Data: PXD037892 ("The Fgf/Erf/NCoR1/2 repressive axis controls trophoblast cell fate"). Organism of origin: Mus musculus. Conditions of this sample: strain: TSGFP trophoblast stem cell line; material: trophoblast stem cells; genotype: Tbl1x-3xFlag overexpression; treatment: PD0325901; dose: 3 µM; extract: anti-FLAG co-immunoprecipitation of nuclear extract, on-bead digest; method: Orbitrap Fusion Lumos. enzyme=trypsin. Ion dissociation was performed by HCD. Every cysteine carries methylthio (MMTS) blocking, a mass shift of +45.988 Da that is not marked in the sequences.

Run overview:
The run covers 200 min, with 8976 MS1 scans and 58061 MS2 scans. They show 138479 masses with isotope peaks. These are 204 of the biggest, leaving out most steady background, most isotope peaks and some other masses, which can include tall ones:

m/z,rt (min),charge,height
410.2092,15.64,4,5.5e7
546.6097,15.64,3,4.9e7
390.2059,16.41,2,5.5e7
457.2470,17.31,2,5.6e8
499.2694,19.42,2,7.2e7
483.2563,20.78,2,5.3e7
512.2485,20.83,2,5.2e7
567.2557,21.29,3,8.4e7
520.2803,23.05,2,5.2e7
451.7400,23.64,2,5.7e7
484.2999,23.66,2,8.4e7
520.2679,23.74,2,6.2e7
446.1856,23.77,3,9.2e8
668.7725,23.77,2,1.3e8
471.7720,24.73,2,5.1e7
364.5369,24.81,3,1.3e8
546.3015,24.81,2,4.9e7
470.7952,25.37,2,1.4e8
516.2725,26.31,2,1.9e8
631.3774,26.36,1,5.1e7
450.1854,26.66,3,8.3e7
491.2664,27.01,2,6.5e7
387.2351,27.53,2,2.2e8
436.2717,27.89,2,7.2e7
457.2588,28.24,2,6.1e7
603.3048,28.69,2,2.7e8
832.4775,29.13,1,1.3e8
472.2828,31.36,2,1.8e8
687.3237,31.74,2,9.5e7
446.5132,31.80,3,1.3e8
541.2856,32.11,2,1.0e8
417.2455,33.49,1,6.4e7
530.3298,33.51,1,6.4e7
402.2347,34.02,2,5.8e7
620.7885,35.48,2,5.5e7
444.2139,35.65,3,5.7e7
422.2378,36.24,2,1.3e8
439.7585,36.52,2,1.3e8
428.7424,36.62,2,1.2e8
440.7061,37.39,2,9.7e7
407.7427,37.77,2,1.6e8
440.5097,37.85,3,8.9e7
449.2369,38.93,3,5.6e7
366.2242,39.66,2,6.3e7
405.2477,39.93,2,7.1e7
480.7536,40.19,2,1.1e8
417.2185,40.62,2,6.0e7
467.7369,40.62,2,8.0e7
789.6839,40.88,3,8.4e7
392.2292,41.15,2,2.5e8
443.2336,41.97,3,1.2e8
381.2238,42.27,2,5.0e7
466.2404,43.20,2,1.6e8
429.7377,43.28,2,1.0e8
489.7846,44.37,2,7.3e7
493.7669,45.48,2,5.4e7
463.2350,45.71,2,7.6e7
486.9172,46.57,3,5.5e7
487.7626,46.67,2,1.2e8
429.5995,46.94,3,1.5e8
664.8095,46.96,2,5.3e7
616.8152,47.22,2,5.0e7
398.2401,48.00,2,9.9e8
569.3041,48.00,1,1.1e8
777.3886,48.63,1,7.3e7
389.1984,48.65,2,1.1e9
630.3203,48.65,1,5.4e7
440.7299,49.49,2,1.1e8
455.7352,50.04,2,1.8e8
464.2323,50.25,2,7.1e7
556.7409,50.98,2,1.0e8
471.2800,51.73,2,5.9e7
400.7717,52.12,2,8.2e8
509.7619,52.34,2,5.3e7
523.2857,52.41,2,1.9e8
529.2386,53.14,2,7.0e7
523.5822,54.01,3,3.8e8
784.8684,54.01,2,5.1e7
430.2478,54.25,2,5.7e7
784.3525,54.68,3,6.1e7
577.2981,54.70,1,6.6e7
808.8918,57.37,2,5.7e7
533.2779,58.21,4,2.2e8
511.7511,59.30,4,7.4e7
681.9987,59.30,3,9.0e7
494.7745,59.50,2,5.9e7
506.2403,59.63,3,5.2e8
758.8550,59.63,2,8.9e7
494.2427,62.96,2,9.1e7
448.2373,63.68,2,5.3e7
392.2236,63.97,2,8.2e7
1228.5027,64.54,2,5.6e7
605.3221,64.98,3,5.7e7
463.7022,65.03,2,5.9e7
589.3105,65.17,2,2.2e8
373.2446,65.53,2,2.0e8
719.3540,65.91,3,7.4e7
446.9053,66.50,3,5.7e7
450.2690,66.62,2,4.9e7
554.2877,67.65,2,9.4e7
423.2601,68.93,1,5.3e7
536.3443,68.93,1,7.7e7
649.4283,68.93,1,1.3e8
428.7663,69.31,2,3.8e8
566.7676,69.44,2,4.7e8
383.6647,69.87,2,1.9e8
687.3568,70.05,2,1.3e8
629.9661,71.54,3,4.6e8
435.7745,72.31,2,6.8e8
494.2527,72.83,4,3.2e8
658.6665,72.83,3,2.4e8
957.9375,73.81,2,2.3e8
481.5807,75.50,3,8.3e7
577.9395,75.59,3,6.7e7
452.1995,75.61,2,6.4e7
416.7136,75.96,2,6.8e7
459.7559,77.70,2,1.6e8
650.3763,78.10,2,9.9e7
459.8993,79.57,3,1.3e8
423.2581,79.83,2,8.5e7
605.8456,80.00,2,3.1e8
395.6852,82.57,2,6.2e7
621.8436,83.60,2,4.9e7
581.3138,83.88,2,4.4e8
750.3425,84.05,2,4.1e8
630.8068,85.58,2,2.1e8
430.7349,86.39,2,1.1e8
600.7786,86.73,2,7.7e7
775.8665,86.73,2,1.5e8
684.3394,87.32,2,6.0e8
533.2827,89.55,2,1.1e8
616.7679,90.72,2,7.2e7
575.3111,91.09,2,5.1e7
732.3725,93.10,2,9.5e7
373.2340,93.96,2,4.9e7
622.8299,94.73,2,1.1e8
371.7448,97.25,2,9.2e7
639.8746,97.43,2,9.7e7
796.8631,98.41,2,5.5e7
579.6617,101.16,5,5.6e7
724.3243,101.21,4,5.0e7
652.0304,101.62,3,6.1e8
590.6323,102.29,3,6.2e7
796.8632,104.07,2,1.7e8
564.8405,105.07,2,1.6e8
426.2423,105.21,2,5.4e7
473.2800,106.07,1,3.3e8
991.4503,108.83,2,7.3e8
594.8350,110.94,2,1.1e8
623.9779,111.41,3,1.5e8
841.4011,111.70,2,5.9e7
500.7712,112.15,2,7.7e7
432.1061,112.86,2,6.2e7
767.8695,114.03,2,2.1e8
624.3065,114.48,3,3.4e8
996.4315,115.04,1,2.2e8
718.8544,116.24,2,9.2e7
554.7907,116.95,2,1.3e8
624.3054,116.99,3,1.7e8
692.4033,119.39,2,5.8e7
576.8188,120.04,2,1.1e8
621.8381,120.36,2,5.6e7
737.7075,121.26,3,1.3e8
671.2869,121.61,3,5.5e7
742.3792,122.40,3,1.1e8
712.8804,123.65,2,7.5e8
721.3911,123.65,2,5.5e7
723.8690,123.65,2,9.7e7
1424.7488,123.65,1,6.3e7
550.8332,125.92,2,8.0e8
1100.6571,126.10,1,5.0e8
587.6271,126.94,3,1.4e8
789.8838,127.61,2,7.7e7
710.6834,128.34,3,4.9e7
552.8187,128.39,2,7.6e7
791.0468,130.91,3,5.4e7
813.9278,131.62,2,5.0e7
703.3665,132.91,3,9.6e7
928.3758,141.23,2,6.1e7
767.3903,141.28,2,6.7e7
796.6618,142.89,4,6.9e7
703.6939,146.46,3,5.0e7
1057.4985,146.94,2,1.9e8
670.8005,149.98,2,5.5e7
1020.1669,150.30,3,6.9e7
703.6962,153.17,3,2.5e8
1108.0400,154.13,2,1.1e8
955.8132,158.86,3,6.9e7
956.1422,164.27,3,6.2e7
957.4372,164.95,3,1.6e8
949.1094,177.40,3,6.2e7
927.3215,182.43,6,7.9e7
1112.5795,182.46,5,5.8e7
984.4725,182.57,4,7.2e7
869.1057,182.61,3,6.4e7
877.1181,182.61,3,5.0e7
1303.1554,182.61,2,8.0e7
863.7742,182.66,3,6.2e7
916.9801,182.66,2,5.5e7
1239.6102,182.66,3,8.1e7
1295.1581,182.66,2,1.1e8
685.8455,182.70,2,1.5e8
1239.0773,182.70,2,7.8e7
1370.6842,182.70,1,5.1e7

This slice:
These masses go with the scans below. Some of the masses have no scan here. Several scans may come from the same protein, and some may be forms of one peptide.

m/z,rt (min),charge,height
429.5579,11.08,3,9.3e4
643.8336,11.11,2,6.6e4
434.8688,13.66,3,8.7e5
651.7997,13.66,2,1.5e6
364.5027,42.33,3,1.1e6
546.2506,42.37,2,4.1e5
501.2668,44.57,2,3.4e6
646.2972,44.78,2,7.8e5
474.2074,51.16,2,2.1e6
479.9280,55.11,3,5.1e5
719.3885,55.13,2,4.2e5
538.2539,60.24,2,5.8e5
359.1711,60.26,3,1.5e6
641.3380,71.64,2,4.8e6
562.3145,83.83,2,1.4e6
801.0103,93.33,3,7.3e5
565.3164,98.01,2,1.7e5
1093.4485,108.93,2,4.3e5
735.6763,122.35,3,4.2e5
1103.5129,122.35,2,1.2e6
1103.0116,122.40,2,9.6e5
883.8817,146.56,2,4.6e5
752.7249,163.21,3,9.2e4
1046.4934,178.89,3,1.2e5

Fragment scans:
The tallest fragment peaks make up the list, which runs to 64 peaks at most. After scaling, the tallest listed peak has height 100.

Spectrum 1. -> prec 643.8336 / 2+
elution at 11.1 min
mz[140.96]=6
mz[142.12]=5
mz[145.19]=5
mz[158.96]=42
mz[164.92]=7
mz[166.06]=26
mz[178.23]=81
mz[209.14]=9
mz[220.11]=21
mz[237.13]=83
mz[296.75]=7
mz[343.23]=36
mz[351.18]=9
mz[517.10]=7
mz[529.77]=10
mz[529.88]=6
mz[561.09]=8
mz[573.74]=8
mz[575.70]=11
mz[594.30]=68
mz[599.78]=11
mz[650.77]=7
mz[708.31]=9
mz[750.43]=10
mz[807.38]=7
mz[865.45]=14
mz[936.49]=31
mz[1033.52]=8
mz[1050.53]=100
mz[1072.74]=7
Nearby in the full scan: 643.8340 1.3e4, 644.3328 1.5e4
Ions assigned: 209.14 (a2), 237.13 (b2), 343.23 (y3), 351.18 (b3), 594.30 (y11^2+), 750.43 (y7), 807.38 (b8), 865.45 (y8), 936.49 (y9), 1050.53 (y10)
Match: VHNADAAQHPVK (confident, 99%)
Protein: E3 ubiquitin-protein ligase RAD18 (Rad18, Q9QXK2)

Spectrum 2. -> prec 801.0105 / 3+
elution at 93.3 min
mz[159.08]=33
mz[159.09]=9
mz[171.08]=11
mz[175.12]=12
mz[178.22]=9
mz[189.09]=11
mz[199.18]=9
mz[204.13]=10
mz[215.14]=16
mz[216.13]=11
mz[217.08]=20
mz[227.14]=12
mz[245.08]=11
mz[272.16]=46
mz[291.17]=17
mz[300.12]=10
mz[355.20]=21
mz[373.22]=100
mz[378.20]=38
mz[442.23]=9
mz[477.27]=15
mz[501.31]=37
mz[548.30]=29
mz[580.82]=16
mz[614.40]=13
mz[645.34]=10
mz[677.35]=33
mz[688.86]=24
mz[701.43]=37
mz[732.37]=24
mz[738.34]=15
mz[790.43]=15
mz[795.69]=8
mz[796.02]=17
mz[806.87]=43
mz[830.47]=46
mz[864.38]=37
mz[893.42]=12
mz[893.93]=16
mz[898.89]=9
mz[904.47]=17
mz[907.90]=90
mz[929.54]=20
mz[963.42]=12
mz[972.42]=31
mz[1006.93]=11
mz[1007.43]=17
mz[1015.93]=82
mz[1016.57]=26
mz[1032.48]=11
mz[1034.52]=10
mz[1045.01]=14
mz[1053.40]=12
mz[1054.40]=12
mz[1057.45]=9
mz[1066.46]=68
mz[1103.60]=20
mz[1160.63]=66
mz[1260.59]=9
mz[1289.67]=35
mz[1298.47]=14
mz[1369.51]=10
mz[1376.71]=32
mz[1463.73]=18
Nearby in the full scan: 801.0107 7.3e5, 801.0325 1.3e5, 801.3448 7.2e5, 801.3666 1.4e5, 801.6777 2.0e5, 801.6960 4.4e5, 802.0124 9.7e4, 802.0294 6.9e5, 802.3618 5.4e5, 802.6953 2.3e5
Ions assigned: 204.13 (y2), 216.13 (b2), 291.17 (y3), 378.20 (y4), 477.27 (y5), 548.30 (y6), 677.35 (y7), 790.43 (y8), 904.47 (y9), 1053.40 (b9), 1054.40 (b9 13C)
Match: SKFDSDEEDEDAENLEAVSSGK (probable, 90%)
Protein: Arginine/serine-rich protein PNISR (Pnisr, A2AJT4)
Probably mixed in: TGLTSESDCSSEGSSVESLKPTR (3+), giving 159.08 (b2), 175.12 (y1), 272.16 (b3), 373.22 (y3), 501.31 (y4), 614.40 (y5), 701.43 (y6), 830.47 (y7), 929.54 (y8), 1016.57 (y9), 1103.60 (y10), 1160.63 (y11), 1289.67 (y12), 1376.71 (y13), 1463.73 (y14)

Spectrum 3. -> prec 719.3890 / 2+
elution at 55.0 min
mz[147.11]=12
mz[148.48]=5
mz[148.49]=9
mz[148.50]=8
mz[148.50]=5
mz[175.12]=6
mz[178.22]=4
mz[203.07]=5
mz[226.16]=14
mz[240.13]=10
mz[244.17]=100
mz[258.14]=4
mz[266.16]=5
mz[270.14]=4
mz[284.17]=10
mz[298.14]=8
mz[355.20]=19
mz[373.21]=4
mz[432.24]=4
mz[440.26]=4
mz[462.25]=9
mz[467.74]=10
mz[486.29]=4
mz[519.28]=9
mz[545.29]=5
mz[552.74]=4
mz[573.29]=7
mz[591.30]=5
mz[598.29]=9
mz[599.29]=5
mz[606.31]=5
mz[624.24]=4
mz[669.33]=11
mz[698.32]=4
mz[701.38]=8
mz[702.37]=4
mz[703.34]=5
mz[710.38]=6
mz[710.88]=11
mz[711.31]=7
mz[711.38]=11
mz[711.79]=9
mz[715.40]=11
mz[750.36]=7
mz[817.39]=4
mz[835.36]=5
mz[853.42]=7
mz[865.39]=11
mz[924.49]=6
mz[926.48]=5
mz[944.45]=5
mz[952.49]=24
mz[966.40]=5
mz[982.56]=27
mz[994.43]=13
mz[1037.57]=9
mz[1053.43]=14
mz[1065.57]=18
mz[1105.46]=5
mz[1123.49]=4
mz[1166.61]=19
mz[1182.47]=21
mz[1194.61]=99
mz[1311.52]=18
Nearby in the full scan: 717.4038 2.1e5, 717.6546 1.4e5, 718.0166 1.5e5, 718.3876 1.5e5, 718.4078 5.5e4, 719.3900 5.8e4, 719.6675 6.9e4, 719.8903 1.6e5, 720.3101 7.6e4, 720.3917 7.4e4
Ions assigned: 147.11 (y1), 226.16 (y2-H2O), 244.17 (y2), 298.14 (EAP internal), 355.20 (y3-H2O), 373.21 (y3), 467.74 (b9-H2O^2+), 486.29 (y4), 598.29 (b5), 669.33 (b6), 710.38 (prec-H2O^2+), 710.88 (prec-NH3^2+), 711.38 (prec-NH3^2+ 13C), 853.42 (b8), 924.49 (a9), 952.49 (b9), 1037.57 (a10), 1065.57 (b10), 1166.61 (a11), 1194.61 (b11)
Match: RTPNEAPSVLEPK (confident, 99%)
Protein: Arginine/serine-rich protein PNISR (Pnisr, A2AJT4)

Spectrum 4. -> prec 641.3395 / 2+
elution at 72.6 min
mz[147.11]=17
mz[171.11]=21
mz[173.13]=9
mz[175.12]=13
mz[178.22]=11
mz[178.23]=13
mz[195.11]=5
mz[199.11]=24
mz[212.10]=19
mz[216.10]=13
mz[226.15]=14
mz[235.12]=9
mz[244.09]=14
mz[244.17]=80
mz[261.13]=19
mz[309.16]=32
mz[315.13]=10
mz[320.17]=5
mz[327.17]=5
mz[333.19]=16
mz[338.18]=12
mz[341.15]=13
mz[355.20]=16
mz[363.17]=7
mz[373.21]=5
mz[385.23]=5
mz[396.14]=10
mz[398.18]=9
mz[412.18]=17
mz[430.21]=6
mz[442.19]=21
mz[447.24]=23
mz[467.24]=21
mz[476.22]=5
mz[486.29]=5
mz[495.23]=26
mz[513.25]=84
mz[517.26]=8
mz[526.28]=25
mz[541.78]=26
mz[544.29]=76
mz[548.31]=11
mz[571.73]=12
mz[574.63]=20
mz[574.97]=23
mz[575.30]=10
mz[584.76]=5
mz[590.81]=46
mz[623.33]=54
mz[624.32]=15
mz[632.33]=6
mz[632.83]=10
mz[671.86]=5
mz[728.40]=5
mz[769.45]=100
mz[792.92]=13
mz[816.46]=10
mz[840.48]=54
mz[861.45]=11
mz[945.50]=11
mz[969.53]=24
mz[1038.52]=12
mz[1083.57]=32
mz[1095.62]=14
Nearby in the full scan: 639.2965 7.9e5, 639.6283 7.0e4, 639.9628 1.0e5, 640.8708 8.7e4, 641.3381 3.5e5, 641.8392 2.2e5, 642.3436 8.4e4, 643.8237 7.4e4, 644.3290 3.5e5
Against scan 3, the neutral mass is about 156.10 Da lighter. Recurring here: scan 3's y1, y2, y3 and y4. Shifted by that mass: that scan's b5 to 442.19 (b4 here), b11 to 1038.52 (b10 here).
Ions assigned: 147.11 (y1), 171.11 (a2), 199.11 (b2), 226.15 (y2-H2O), 244.17 (y2), 315.13 (NEA internal), 341.15 (PNE internal), 355.20 (y3-H2O), 373.21 (y3), 385.23 (y7^2+), 412.18 (PNEA internal), 442.19 (b4), 486.29 (y4), 526.28 (PSVLE internal), 590.81 (y11^2+), 632.33 (prec-H2O^2+), 632.83 (prec-NH3^2+), 769.45 (y7), 840.48 (y8), 969.53 (y9), 1038.52 (b10), 1083.57 (y10)
Match: TPNEAPSVLEPK (confident, 99%)
Protein: Arginine/serine-rich protein PNISR (Pnisr, A2AJT4)

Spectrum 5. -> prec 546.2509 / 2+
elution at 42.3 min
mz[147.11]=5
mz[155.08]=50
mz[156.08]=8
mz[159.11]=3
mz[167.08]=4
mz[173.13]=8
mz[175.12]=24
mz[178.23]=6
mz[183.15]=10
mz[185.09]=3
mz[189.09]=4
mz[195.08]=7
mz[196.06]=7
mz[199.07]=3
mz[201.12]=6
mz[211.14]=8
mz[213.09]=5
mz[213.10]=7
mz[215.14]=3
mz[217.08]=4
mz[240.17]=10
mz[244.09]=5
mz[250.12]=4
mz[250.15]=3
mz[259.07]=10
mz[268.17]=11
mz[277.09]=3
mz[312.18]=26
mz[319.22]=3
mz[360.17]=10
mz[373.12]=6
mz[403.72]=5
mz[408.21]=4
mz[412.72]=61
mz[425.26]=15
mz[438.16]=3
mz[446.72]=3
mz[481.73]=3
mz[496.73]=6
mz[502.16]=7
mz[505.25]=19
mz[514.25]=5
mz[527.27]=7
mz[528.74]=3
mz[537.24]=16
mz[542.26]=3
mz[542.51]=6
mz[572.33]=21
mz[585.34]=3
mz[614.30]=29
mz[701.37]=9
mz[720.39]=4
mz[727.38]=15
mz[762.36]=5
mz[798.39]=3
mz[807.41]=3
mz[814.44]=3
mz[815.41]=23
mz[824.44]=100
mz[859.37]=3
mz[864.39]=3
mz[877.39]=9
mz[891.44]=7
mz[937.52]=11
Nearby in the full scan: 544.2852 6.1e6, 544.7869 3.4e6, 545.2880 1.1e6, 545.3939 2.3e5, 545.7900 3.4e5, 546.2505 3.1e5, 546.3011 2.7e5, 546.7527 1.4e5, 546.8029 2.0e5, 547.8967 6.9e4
Ions assigned: 175.12 (y1), 213.09 (b2-CH4SO), 259.07 (b2-H2O), 277.09 (b2), 312.18 (y2), 373.12 (b3-H2O), 408.21 (y6^2+), 425.26 (y3), 481.73 (y7^2+), 502.16 (b4-H2O), 514.25 (prec-CH4SO^2+), 537.24 (prec-H2O^2+), 572.33 (y4), 701.37 (y5), 798.39 (y6-NH3), 815.41 (y6)
Match: EM(ox)NEFIHR (confident, 99%)
Protein: Arginine/serine-rich protein PNISR (Pnisr, A2AJT4)
Probably mixed in: GPLPLSSQHR (2+), giving 155.08 (b2), 268.17 (b3), 527.27 (y4), 614.30 (y5), 727.38 (y6), 824.44 (y7), 937.52 (y8)

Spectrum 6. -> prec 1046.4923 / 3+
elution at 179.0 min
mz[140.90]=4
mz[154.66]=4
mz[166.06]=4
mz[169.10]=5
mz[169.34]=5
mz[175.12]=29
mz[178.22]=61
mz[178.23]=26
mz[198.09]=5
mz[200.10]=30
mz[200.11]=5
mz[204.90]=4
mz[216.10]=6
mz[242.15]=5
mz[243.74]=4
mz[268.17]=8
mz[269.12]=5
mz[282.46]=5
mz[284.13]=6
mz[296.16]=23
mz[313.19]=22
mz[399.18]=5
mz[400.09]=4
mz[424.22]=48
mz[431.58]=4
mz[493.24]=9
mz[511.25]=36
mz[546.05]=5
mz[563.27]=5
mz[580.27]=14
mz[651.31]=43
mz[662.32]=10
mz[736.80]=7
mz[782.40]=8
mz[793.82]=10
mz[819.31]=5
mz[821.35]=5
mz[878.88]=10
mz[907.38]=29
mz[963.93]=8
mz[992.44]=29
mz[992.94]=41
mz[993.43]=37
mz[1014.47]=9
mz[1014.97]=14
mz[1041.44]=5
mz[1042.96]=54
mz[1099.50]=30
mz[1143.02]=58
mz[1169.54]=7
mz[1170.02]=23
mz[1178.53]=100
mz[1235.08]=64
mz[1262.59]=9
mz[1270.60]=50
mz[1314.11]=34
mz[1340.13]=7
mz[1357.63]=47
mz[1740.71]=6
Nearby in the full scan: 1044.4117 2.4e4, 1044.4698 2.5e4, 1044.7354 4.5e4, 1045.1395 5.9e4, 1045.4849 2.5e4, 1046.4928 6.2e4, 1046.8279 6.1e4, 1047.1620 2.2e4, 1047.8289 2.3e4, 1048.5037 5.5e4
Ions assigned: 175.12 (y1), 198.09 (QS-H2O internal), 200.10 (AQ internal), 216.10 (QS internal), 268.17 (a3), 296.16 (b3), 313.19 (LAQ internal), 424.22 (b4), 493.24 (b5-H2O), 511.25 (b5), 580.27 (b6-H2O), 651.31 (b7-H2O), 662.32 (y5), 736.80 (y13^2+), 782.40 (b8), 793.82 (y15^2+), 878.88 (y17^2+), 907.38 (y18^2+), 963.93 (y19^2+), 992.44 (y20^2+), 992.94 (y20^2+ 13C), 993.43 (y8), 1042.96 (y21^2+), 1099.50 (y22^2+), 1143.02 (y23^2+), 1169.54 (y24-H2O^2+), 1170.02 (y24-NH3^2+), 1178.53 (y24^2+), 1235.08 (y25^2+), 1270.60 (y26^2+), 1314.11 (y27^2+), 1357.63 (y28^2+)
Match: (pyro)-QLAQSSALASLTGLGGLGGYGSGDSEDERSDR (confident, 99%)
Protein: Arginine/serine-rich protein PNISR (Pnisr, A2AJT4)

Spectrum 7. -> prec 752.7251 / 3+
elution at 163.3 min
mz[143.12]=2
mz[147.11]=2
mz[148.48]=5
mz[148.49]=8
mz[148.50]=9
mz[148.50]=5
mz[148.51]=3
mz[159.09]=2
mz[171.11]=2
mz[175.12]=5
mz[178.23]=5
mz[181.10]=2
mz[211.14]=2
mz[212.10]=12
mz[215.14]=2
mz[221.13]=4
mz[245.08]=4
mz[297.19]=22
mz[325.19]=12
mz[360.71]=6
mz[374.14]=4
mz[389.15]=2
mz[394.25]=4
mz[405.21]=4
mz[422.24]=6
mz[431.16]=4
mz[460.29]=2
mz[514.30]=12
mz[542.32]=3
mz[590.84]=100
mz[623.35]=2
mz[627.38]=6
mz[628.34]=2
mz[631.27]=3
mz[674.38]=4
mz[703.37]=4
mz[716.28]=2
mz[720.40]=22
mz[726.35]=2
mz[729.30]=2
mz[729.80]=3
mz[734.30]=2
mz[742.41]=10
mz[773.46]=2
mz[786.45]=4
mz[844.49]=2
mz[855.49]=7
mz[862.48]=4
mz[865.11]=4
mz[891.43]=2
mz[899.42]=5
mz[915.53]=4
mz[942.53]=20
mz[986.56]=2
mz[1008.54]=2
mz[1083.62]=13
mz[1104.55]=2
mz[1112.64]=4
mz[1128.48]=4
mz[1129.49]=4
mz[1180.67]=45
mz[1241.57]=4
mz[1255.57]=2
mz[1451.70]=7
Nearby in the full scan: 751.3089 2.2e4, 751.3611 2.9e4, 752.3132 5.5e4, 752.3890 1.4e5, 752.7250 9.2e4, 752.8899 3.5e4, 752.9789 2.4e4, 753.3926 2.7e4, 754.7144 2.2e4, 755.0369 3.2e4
Ions assigned: no ion series assigned
Match: not identified

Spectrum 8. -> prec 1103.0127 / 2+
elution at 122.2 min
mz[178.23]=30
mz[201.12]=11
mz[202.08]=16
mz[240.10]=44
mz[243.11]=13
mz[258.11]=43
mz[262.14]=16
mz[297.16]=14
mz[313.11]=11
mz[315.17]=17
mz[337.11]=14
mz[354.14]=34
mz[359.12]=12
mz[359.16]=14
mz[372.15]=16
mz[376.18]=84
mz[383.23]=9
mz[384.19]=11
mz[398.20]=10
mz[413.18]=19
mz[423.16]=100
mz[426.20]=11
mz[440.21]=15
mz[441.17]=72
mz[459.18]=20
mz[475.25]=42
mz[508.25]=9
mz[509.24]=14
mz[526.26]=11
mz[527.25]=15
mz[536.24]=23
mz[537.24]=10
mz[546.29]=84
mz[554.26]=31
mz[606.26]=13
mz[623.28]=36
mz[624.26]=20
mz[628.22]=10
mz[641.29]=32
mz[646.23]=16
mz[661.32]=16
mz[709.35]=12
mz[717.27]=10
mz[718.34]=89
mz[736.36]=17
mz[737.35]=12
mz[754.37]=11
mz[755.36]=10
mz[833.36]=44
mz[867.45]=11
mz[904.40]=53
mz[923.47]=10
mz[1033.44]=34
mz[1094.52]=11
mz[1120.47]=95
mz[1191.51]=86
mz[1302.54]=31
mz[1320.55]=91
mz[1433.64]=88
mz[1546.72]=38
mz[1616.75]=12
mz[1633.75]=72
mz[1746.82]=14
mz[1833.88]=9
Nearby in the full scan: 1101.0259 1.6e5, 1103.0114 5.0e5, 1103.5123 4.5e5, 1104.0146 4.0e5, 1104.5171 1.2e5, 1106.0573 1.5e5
Ions assigned: 201.12 (SL internal), 202.08 (NS internal), 240.10 (b2-H2O), 243.11 (QN internal), 258.11 (b2), 262.14 (y2), 297.16 (NSL-H2O internal), 315.17 (NSL internal), 354.14 (b3-H2O), 359.12 (ADGD internal), 359.16 (y3-NH3), 372.15 (b3), 376.18 (y3), 441.17 (b4-H2O), 459.18 (b4), 475.25 (y4), 546.29 (y5), 554.26 (b5-H2O), 641.29 (b6-H2O), 661.32 (y6), 718.34 (y7), 754.37 (b7-H2O), 755.36 (b7-NH3), 833.36 (y8), 867.45 (b8-H2O), 904.40 (y9), 1033.44 (y10), 1120.47 (y11), 1191.51 (y12), 1302.54 (y13-H2O), 1320.55 (y13), 1433.64 (y14), 1546.72 (y15), 1633.75 (y16), 1833.88 (y18)
Match: EQNSLSLLEASEADGDAVNDK (confident, 99%)
Protein: a variant or close relative of Arginine/serine-rich protein PNISR (Pnisr, A2AJT4)

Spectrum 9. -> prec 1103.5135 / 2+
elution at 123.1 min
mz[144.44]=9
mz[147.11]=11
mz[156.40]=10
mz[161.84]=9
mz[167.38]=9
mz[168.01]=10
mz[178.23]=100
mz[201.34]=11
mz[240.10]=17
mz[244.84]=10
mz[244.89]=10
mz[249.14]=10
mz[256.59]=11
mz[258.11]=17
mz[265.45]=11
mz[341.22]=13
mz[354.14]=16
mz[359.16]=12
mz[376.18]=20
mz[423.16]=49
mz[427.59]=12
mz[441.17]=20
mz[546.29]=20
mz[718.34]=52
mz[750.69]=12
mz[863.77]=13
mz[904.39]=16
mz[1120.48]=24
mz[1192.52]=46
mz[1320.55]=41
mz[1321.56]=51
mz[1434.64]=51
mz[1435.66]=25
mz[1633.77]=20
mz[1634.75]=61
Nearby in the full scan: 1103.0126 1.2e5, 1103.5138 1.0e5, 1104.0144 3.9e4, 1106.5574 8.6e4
Ions assigned: 147.11 (y1), 240.10 (b2-H2O), 258.11 (b2), 354.14 (b3-H2O), 359.16 (y3-NH3), 376.18 (y3), 441.17 (b4-H2O), 546.29 (y5), 718.34 (y7), 904.39 (y9), 1120.48 (y11), 1320.55 (y13), 1321.56 (y13 13C), 1633.77 (y16)
Match: EQNSLSLLEASEADGDAVNDK at M+1 (probable, 90%)
Protein: a variant or close relative of Arginine/serine-rich protein PNISR (Pnisr, A2AJT4)

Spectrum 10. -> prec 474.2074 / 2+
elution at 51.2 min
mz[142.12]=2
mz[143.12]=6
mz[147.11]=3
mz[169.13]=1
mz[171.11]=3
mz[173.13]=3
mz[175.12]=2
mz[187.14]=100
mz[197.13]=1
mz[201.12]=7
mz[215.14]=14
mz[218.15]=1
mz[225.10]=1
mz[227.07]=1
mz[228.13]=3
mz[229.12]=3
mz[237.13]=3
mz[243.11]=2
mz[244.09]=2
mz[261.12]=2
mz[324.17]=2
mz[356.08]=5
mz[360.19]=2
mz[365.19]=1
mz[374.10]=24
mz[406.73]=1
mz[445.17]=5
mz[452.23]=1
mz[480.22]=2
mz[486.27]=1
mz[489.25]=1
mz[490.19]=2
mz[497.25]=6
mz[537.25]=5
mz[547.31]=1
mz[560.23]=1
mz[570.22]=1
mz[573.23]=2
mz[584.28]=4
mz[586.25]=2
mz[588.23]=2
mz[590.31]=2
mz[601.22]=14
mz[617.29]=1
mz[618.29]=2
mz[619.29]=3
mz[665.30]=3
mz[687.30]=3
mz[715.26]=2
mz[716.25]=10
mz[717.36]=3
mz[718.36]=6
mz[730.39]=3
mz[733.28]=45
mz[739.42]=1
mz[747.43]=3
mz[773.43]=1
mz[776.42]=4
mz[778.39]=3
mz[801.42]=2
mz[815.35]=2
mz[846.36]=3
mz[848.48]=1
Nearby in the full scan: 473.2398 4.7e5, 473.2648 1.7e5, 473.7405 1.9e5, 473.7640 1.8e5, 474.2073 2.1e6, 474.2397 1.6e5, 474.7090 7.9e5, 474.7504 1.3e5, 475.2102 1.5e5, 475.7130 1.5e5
Ions assigned: no ion series assigned
Match: no reliable match

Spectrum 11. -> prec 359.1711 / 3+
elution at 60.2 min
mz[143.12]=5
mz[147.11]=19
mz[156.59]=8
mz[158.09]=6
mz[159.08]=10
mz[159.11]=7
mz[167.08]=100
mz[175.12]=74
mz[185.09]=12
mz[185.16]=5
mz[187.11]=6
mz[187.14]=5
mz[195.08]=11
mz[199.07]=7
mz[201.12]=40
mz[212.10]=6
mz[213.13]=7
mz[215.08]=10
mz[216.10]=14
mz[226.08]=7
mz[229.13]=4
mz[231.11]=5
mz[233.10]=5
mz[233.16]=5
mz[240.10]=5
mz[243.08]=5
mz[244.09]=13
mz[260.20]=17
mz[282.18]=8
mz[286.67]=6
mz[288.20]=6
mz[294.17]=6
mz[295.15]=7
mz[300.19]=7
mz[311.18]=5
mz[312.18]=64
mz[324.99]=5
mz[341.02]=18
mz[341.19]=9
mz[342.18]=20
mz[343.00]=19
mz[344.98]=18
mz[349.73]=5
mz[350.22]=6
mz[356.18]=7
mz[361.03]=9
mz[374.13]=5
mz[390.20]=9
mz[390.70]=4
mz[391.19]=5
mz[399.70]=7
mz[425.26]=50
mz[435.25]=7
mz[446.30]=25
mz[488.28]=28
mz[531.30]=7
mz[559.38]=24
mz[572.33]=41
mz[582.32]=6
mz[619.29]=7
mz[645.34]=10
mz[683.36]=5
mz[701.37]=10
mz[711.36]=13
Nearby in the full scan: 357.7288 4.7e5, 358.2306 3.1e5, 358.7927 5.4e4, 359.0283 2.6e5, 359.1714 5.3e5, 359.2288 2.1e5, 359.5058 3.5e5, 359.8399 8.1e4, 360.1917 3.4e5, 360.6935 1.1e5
Compared with scan 5, the neutral mass is about 16.00 Da lighter. Recurring here: scan 5's y1, y2, y3, y4 and y5.
Ions assigned: 156.59 (y2^2+), 158.09 (y1-NH3), 175.12 (y1), 213.13 (y3^2+), 233.10 (a2), 243.08 (b2-H2O), 286.67 (y4^2+), 294.17 (y2-H2O), 295.15 (y2-NH3), 312.18 (y2), 342.18 (y5-H2O^2+), 390.20 (EFI internal), 399.70 (y6-NH3^2+), 425.26 (y3), 572.33 (y4), 683.36 (y5-H2O), 701.37 (y5)
Match: EMNEFIHR (confident, 99%)
Protein: Arginine/serine-rich protein PNISR (Pnisr, A2AJT4)

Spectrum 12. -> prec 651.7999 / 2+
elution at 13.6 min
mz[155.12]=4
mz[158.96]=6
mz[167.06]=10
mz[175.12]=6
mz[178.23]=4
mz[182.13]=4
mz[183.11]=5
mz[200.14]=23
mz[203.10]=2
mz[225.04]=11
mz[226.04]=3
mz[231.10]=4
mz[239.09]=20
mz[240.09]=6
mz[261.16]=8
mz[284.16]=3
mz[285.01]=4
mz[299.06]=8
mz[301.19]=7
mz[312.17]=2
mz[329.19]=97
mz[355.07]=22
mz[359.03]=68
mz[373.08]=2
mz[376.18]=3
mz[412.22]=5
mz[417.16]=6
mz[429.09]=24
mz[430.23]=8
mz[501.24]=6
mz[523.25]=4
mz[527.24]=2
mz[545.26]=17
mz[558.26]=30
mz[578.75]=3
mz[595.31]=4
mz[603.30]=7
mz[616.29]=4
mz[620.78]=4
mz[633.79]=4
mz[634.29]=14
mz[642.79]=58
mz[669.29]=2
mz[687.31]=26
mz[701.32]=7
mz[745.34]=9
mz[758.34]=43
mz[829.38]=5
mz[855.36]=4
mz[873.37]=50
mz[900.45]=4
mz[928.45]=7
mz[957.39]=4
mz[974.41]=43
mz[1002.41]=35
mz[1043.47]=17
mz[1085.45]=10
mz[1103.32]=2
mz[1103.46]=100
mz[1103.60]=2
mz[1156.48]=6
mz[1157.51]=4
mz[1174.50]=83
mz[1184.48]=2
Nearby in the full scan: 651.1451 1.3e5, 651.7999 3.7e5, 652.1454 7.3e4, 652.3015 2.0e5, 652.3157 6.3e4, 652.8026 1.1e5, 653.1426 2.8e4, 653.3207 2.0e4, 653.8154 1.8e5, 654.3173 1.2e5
Ions assigned: 175.12 (y1), 182.13 (b2-H2O), 183.11 (b2-NH3), 200.14 (b2), 203.10 (TE-CO internal), 231.10 (TE internal), 284.16 (b3-NH3), 301.19 (b3), 312.17 (y3-NH3), 329.19 (y3), 412.22 (b4-H2O), 417.16 (ATED internal), 430.23 (b4), 501.24 (y5), 527.24 (b5-H2O), 545.26 (b5), 558.26 (y6), 578.75 (y12-H2O^2+), 616.29 (b6), 642.79 (prec-H2O^2+), 669.29 (y7-H2O), 687.31 (y7), 745.34 (b7), 758.34 (y8), 855.36 (y9-H2O), 873.37 (y9), 957.39 (b10-NH3), 974.41 (b10), 1002.41 (y10), 1085.45 (y11-H2O), 1103.46 (y11), 1156.48 (y12-H2O), 1174.50 (y12)
Match: KATEDAEGGDGPR (confident, 99%)
Protein: Arginine/serine-rich protein PNISR (Pnisr, A2AJT4)

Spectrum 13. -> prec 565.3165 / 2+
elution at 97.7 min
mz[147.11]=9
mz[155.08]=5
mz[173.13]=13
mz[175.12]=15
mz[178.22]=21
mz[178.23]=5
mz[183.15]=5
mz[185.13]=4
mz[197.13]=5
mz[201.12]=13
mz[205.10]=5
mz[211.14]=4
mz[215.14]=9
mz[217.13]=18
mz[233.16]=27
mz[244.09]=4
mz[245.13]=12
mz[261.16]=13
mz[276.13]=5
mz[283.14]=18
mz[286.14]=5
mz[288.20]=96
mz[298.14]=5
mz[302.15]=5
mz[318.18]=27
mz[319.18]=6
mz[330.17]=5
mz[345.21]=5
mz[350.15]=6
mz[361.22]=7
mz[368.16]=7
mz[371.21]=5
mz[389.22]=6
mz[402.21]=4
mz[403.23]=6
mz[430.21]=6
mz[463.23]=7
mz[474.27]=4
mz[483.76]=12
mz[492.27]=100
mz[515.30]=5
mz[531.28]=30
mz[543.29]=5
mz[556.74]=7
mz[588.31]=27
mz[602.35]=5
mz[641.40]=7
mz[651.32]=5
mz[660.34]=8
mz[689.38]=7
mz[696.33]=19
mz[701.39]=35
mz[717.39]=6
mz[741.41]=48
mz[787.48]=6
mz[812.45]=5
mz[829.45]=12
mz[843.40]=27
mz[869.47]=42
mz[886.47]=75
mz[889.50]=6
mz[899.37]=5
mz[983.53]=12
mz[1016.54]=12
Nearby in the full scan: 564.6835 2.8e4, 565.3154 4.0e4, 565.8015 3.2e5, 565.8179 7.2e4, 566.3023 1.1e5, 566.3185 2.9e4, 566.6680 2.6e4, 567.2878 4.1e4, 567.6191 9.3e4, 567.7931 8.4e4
Ions assigned: 147.11 (y1), 233.16 (a2), 261.16 (b2), 276.13 (FGA internal), 298.14 (PAE internal), 318.18 (b3), 361.22 (a4), 371.21 (y7^2+), 389.22 (b4), 531.28 (y5), 741.41 (y7), 812.45 (y8), 869.47 (y9), 1016.54 (y10)
Match: IFGAPLPAESK (confident, 99%)
Protein: Activator of basal transcription 1 (Abt1, Q9QYL7)
Probably mixed in: FPGQLNADLR (2+), giving 175.12 (y1), 245.13 (b2), 288.20 (y2), 302.15 (b3), 403.23 (y3), 430.21 (b4), 474.27 (y4), 543.29 (b5), 588.31 (y5), 701.39 (y6), 829.45 (y7), 843.40 (b8), 886.47 (y8), 983.53 (y9)

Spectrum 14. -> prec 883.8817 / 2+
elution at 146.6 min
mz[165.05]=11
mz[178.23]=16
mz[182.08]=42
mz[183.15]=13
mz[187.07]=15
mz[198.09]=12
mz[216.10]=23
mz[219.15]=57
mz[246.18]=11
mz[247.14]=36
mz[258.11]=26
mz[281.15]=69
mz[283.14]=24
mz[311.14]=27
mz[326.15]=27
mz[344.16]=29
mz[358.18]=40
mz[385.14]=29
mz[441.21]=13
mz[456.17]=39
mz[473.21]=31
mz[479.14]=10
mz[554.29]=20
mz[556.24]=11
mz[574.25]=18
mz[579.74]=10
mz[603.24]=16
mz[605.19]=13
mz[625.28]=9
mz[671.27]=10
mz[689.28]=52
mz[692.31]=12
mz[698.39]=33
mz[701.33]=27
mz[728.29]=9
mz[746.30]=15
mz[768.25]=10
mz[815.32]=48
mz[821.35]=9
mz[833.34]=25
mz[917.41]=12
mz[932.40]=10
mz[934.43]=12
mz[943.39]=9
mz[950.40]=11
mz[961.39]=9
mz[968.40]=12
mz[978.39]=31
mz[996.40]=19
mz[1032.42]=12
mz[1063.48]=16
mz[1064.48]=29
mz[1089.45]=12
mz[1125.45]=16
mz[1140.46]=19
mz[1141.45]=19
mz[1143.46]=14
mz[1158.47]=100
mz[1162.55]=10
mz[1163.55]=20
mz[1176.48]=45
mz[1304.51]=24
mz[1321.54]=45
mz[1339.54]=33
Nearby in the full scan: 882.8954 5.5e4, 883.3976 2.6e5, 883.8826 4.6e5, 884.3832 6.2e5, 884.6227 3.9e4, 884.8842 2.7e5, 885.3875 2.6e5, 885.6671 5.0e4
Ions assigned: no ion series assigned
Match: unknown

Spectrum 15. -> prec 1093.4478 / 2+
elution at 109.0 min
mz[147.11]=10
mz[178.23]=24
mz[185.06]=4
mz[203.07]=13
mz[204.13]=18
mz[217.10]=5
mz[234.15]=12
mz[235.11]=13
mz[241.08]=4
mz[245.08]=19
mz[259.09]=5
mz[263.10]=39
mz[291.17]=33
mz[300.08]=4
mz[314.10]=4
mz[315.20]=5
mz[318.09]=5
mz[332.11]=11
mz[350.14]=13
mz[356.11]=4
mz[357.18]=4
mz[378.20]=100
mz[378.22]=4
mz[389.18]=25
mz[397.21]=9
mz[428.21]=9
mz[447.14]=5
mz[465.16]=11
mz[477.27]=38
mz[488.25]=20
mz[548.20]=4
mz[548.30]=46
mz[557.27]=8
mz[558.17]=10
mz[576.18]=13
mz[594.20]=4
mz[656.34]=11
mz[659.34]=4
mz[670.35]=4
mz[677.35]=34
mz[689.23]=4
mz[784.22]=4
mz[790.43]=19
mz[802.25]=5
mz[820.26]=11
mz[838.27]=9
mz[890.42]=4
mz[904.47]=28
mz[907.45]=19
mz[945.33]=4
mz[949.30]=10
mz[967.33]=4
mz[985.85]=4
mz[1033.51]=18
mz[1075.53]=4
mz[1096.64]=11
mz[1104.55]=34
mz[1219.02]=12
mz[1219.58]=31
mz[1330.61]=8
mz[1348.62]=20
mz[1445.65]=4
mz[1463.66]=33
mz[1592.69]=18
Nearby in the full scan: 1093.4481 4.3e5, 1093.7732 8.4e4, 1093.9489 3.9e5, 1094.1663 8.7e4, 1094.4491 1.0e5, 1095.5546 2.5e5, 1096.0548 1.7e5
Relative to scan 2, the neutral mass is about 215.13 Da lighter. Recurring here: that scan's y2, y3, y4, y5, y6, y7, y8 and y9. Moved by the same mass: that scan's b9 to 838.27 (b7 here).
Ions assigned: 147.11 (y1), 185.06 (DS-H2O internal), 203.07 (DS internal), 204.13 (y2), 235.11 (a2), 241.08 (EE-H2O internal), 245.08 (DE internal), 259.09 (EE internal), 263.10 (b2), 291.17 (y3), 300.08 (DSD-H2O internal), 314.10 (SDE-H2O internal), 318.09 (DSD internal), 332.11 (SDE internal), 350.14 (b3), 357.18 (ENL internal), 378.20 (y4), 428.21 (AENL internal), 465.16 (b4), 477.27 (y5), 548.30 (y6), 594.20 (b5), 659.34 (y7-H2O), 677.35 (y7), 790.43 (y8), 820.26 (b7-H2O), 838.27 (b7), 904.47 (y9), 949.30 (b8-H2O), 1033.51 (y10), 1104.55 (y11), 1219.58 (y12), 1330.61 (y13-H2O), 1348.62 (y13), 1445.65 (y14-H2O), 1463.66 (y14), 1592.69 (y15)
Match: FDSDEEDEDAENLEAVSSGK (confident, 99%)
Protein: Arginine/serine-rich protein PNISR (Pnisr, A2AJT4)

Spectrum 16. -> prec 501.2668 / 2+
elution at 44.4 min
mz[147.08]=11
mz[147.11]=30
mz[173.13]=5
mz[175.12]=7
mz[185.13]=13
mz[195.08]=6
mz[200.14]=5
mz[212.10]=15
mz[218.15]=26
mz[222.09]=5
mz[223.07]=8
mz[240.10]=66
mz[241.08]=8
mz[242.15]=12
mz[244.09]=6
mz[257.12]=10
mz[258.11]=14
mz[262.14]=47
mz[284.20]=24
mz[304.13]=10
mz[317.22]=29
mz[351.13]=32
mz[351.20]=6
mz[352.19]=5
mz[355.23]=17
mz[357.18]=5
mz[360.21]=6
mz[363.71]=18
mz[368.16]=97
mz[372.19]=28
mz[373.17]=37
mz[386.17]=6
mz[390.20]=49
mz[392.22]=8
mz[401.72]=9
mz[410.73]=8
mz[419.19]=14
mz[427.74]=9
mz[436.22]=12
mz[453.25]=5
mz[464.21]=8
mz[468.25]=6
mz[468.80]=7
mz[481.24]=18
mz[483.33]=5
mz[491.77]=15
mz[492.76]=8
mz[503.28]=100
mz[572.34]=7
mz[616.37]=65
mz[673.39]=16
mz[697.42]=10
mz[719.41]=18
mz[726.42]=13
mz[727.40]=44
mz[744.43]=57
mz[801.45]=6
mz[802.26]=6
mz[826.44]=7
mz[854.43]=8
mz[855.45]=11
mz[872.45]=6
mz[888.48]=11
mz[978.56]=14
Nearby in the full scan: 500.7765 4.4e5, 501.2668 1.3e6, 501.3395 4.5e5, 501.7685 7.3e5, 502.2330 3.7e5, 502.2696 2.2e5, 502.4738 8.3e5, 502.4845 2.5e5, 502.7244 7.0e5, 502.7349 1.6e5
Ions assigned: 147.11 (y1), 240.10 (b2-H2O), 241.08 (b2-NH3), 242.15 (QL internal), 244.09 (QD internal), 257.12 (QQ internal), 258.11 (b2), 262.14 (y2), 355.23 (QLL internal), 357.18 (LQD internal), 363.71 (y6-H2O^2+), 368.16 (b3-H2O), 372.19 (y3-H2O), 373.17 (y3-NH3), 386.17 (b3), 390.20 (y3), 427.74 (y7-H2O^2+), 481.24 (b4-H2O), 492.76 (prec-NH3^2+), 503.28 (y4), 616.37 (y5), 726.42 (y6-H2O), 727.40 (y6-NH3), 744.43 (y6)
Match: EQQLLQDK (confident, 99%)
Protein: Arginine/serine-rich protein PNISR (Pnisr, A2AJT4)

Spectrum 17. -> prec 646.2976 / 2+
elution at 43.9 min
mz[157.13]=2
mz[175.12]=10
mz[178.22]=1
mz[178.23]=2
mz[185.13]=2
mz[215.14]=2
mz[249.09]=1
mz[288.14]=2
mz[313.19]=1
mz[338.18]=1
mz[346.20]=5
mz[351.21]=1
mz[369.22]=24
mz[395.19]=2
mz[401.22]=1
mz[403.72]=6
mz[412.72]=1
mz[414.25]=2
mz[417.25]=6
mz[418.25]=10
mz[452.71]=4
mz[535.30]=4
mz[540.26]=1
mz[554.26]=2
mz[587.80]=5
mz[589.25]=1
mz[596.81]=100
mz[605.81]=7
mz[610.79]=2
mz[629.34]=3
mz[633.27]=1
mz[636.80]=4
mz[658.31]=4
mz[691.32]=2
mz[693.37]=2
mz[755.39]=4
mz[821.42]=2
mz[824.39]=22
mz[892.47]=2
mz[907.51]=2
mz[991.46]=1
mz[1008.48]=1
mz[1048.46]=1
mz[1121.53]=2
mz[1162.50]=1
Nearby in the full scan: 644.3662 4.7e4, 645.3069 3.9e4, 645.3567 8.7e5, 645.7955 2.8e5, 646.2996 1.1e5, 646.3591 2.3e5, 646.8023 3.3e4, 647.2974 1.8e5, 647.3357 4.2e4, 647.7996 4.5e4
Ions assigned: 175.12 (y1), 215.14 (a2), 338.18 (y2), 554.26 (y4), 636.80 (prec-H2O^2+), 691.32 (y5), 824.39 (b7), 1048.46 (y8)
Match: EIEEVHSEYR at M+1 (probable, 90%)
Protein: E3 ubiquitin-protein ligase RAD18 (Rad18, Q9QXK2)

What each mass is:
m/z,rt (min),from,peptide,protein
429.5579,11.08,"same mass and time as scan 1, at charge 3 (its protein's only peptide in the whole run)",VHNADAAQHPVK,Rad18 (rests on one peptide)
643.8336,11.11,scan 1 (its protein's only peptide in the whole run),VHNADAAQHPVK,Rad18 (rests on one peptide)
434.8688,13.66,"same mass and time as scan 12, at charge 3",KATEDAEGGDGPR,Pnisr
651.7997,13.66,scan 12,KATEDAEGGDGPR,Pnisr
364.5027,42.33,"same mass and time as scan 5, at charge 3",EM(ox)NEFIHR,Pnisr
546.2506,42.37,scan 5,EM(ox)NEFIHR,Pnisr
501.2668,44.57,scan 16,EQQLLQDK,Pnisr
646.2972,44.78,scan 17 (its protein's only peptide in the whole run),EIEEVHSEYR at M+1,Rad18 (rests on one peptide)
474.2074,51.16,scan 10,unlabelled,-
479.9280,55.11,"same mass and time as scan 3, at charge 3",RTPNEAPSVLEPK,Pnisr
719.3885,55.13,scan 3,RTPNEAPSVLEPK,Pnisr
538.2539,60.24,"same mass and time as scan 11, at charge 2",EMNEFIHR,Pnisr
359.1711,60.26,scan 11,EMNEFIHR,Pnisr
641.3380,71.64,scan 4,TPNEAPSVLEPK,Pnisr
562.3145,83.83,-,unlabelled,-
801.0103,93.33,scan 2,SKFDSDEEDEDAENLEAVSSGK,Pnisr
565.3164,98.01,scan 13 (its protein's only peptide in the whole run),IFGAPLPAESK,Abt1 (rests on one peptide)
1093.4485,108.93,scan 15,FDSDEEDEDAENLEAVSSGK,Pnisr
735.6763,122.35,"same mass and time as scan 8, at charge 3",EQNSLSLLEASEADGDAVNDK,a variant or close relative of Pnisr
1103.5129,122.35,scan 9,EQNSLSLLEASEADGDAVNDK at M+1,a variant or close relative of Pnisr
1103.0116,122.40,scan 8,EQNSLSLLEASEADGDAVNDK,a variant or close relative of Pnisr
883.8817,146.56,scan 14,unlabelled,-
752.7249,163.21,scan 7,unlabelled,-
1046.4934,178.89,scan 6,(pyro)-QLAQSSALASLTGLGGLGGYGSGDSEDERSDR,Pnisr

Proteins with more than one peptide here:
- Scans 1 and 17: 2 peptides of E3 ubiquitin-protein ligase RAD18 (Rad18, Q9QXK2). These scans cover residues 116-127 and 334-343 of its 509 residues.
- Scans 2, 3, 4, 5, 6, 8, 9, 11, 12, 15 and 16: 9 peptides of Arginine/serine-rich protein PNISR (Pnisr, A2AJT4) or of its close relatives.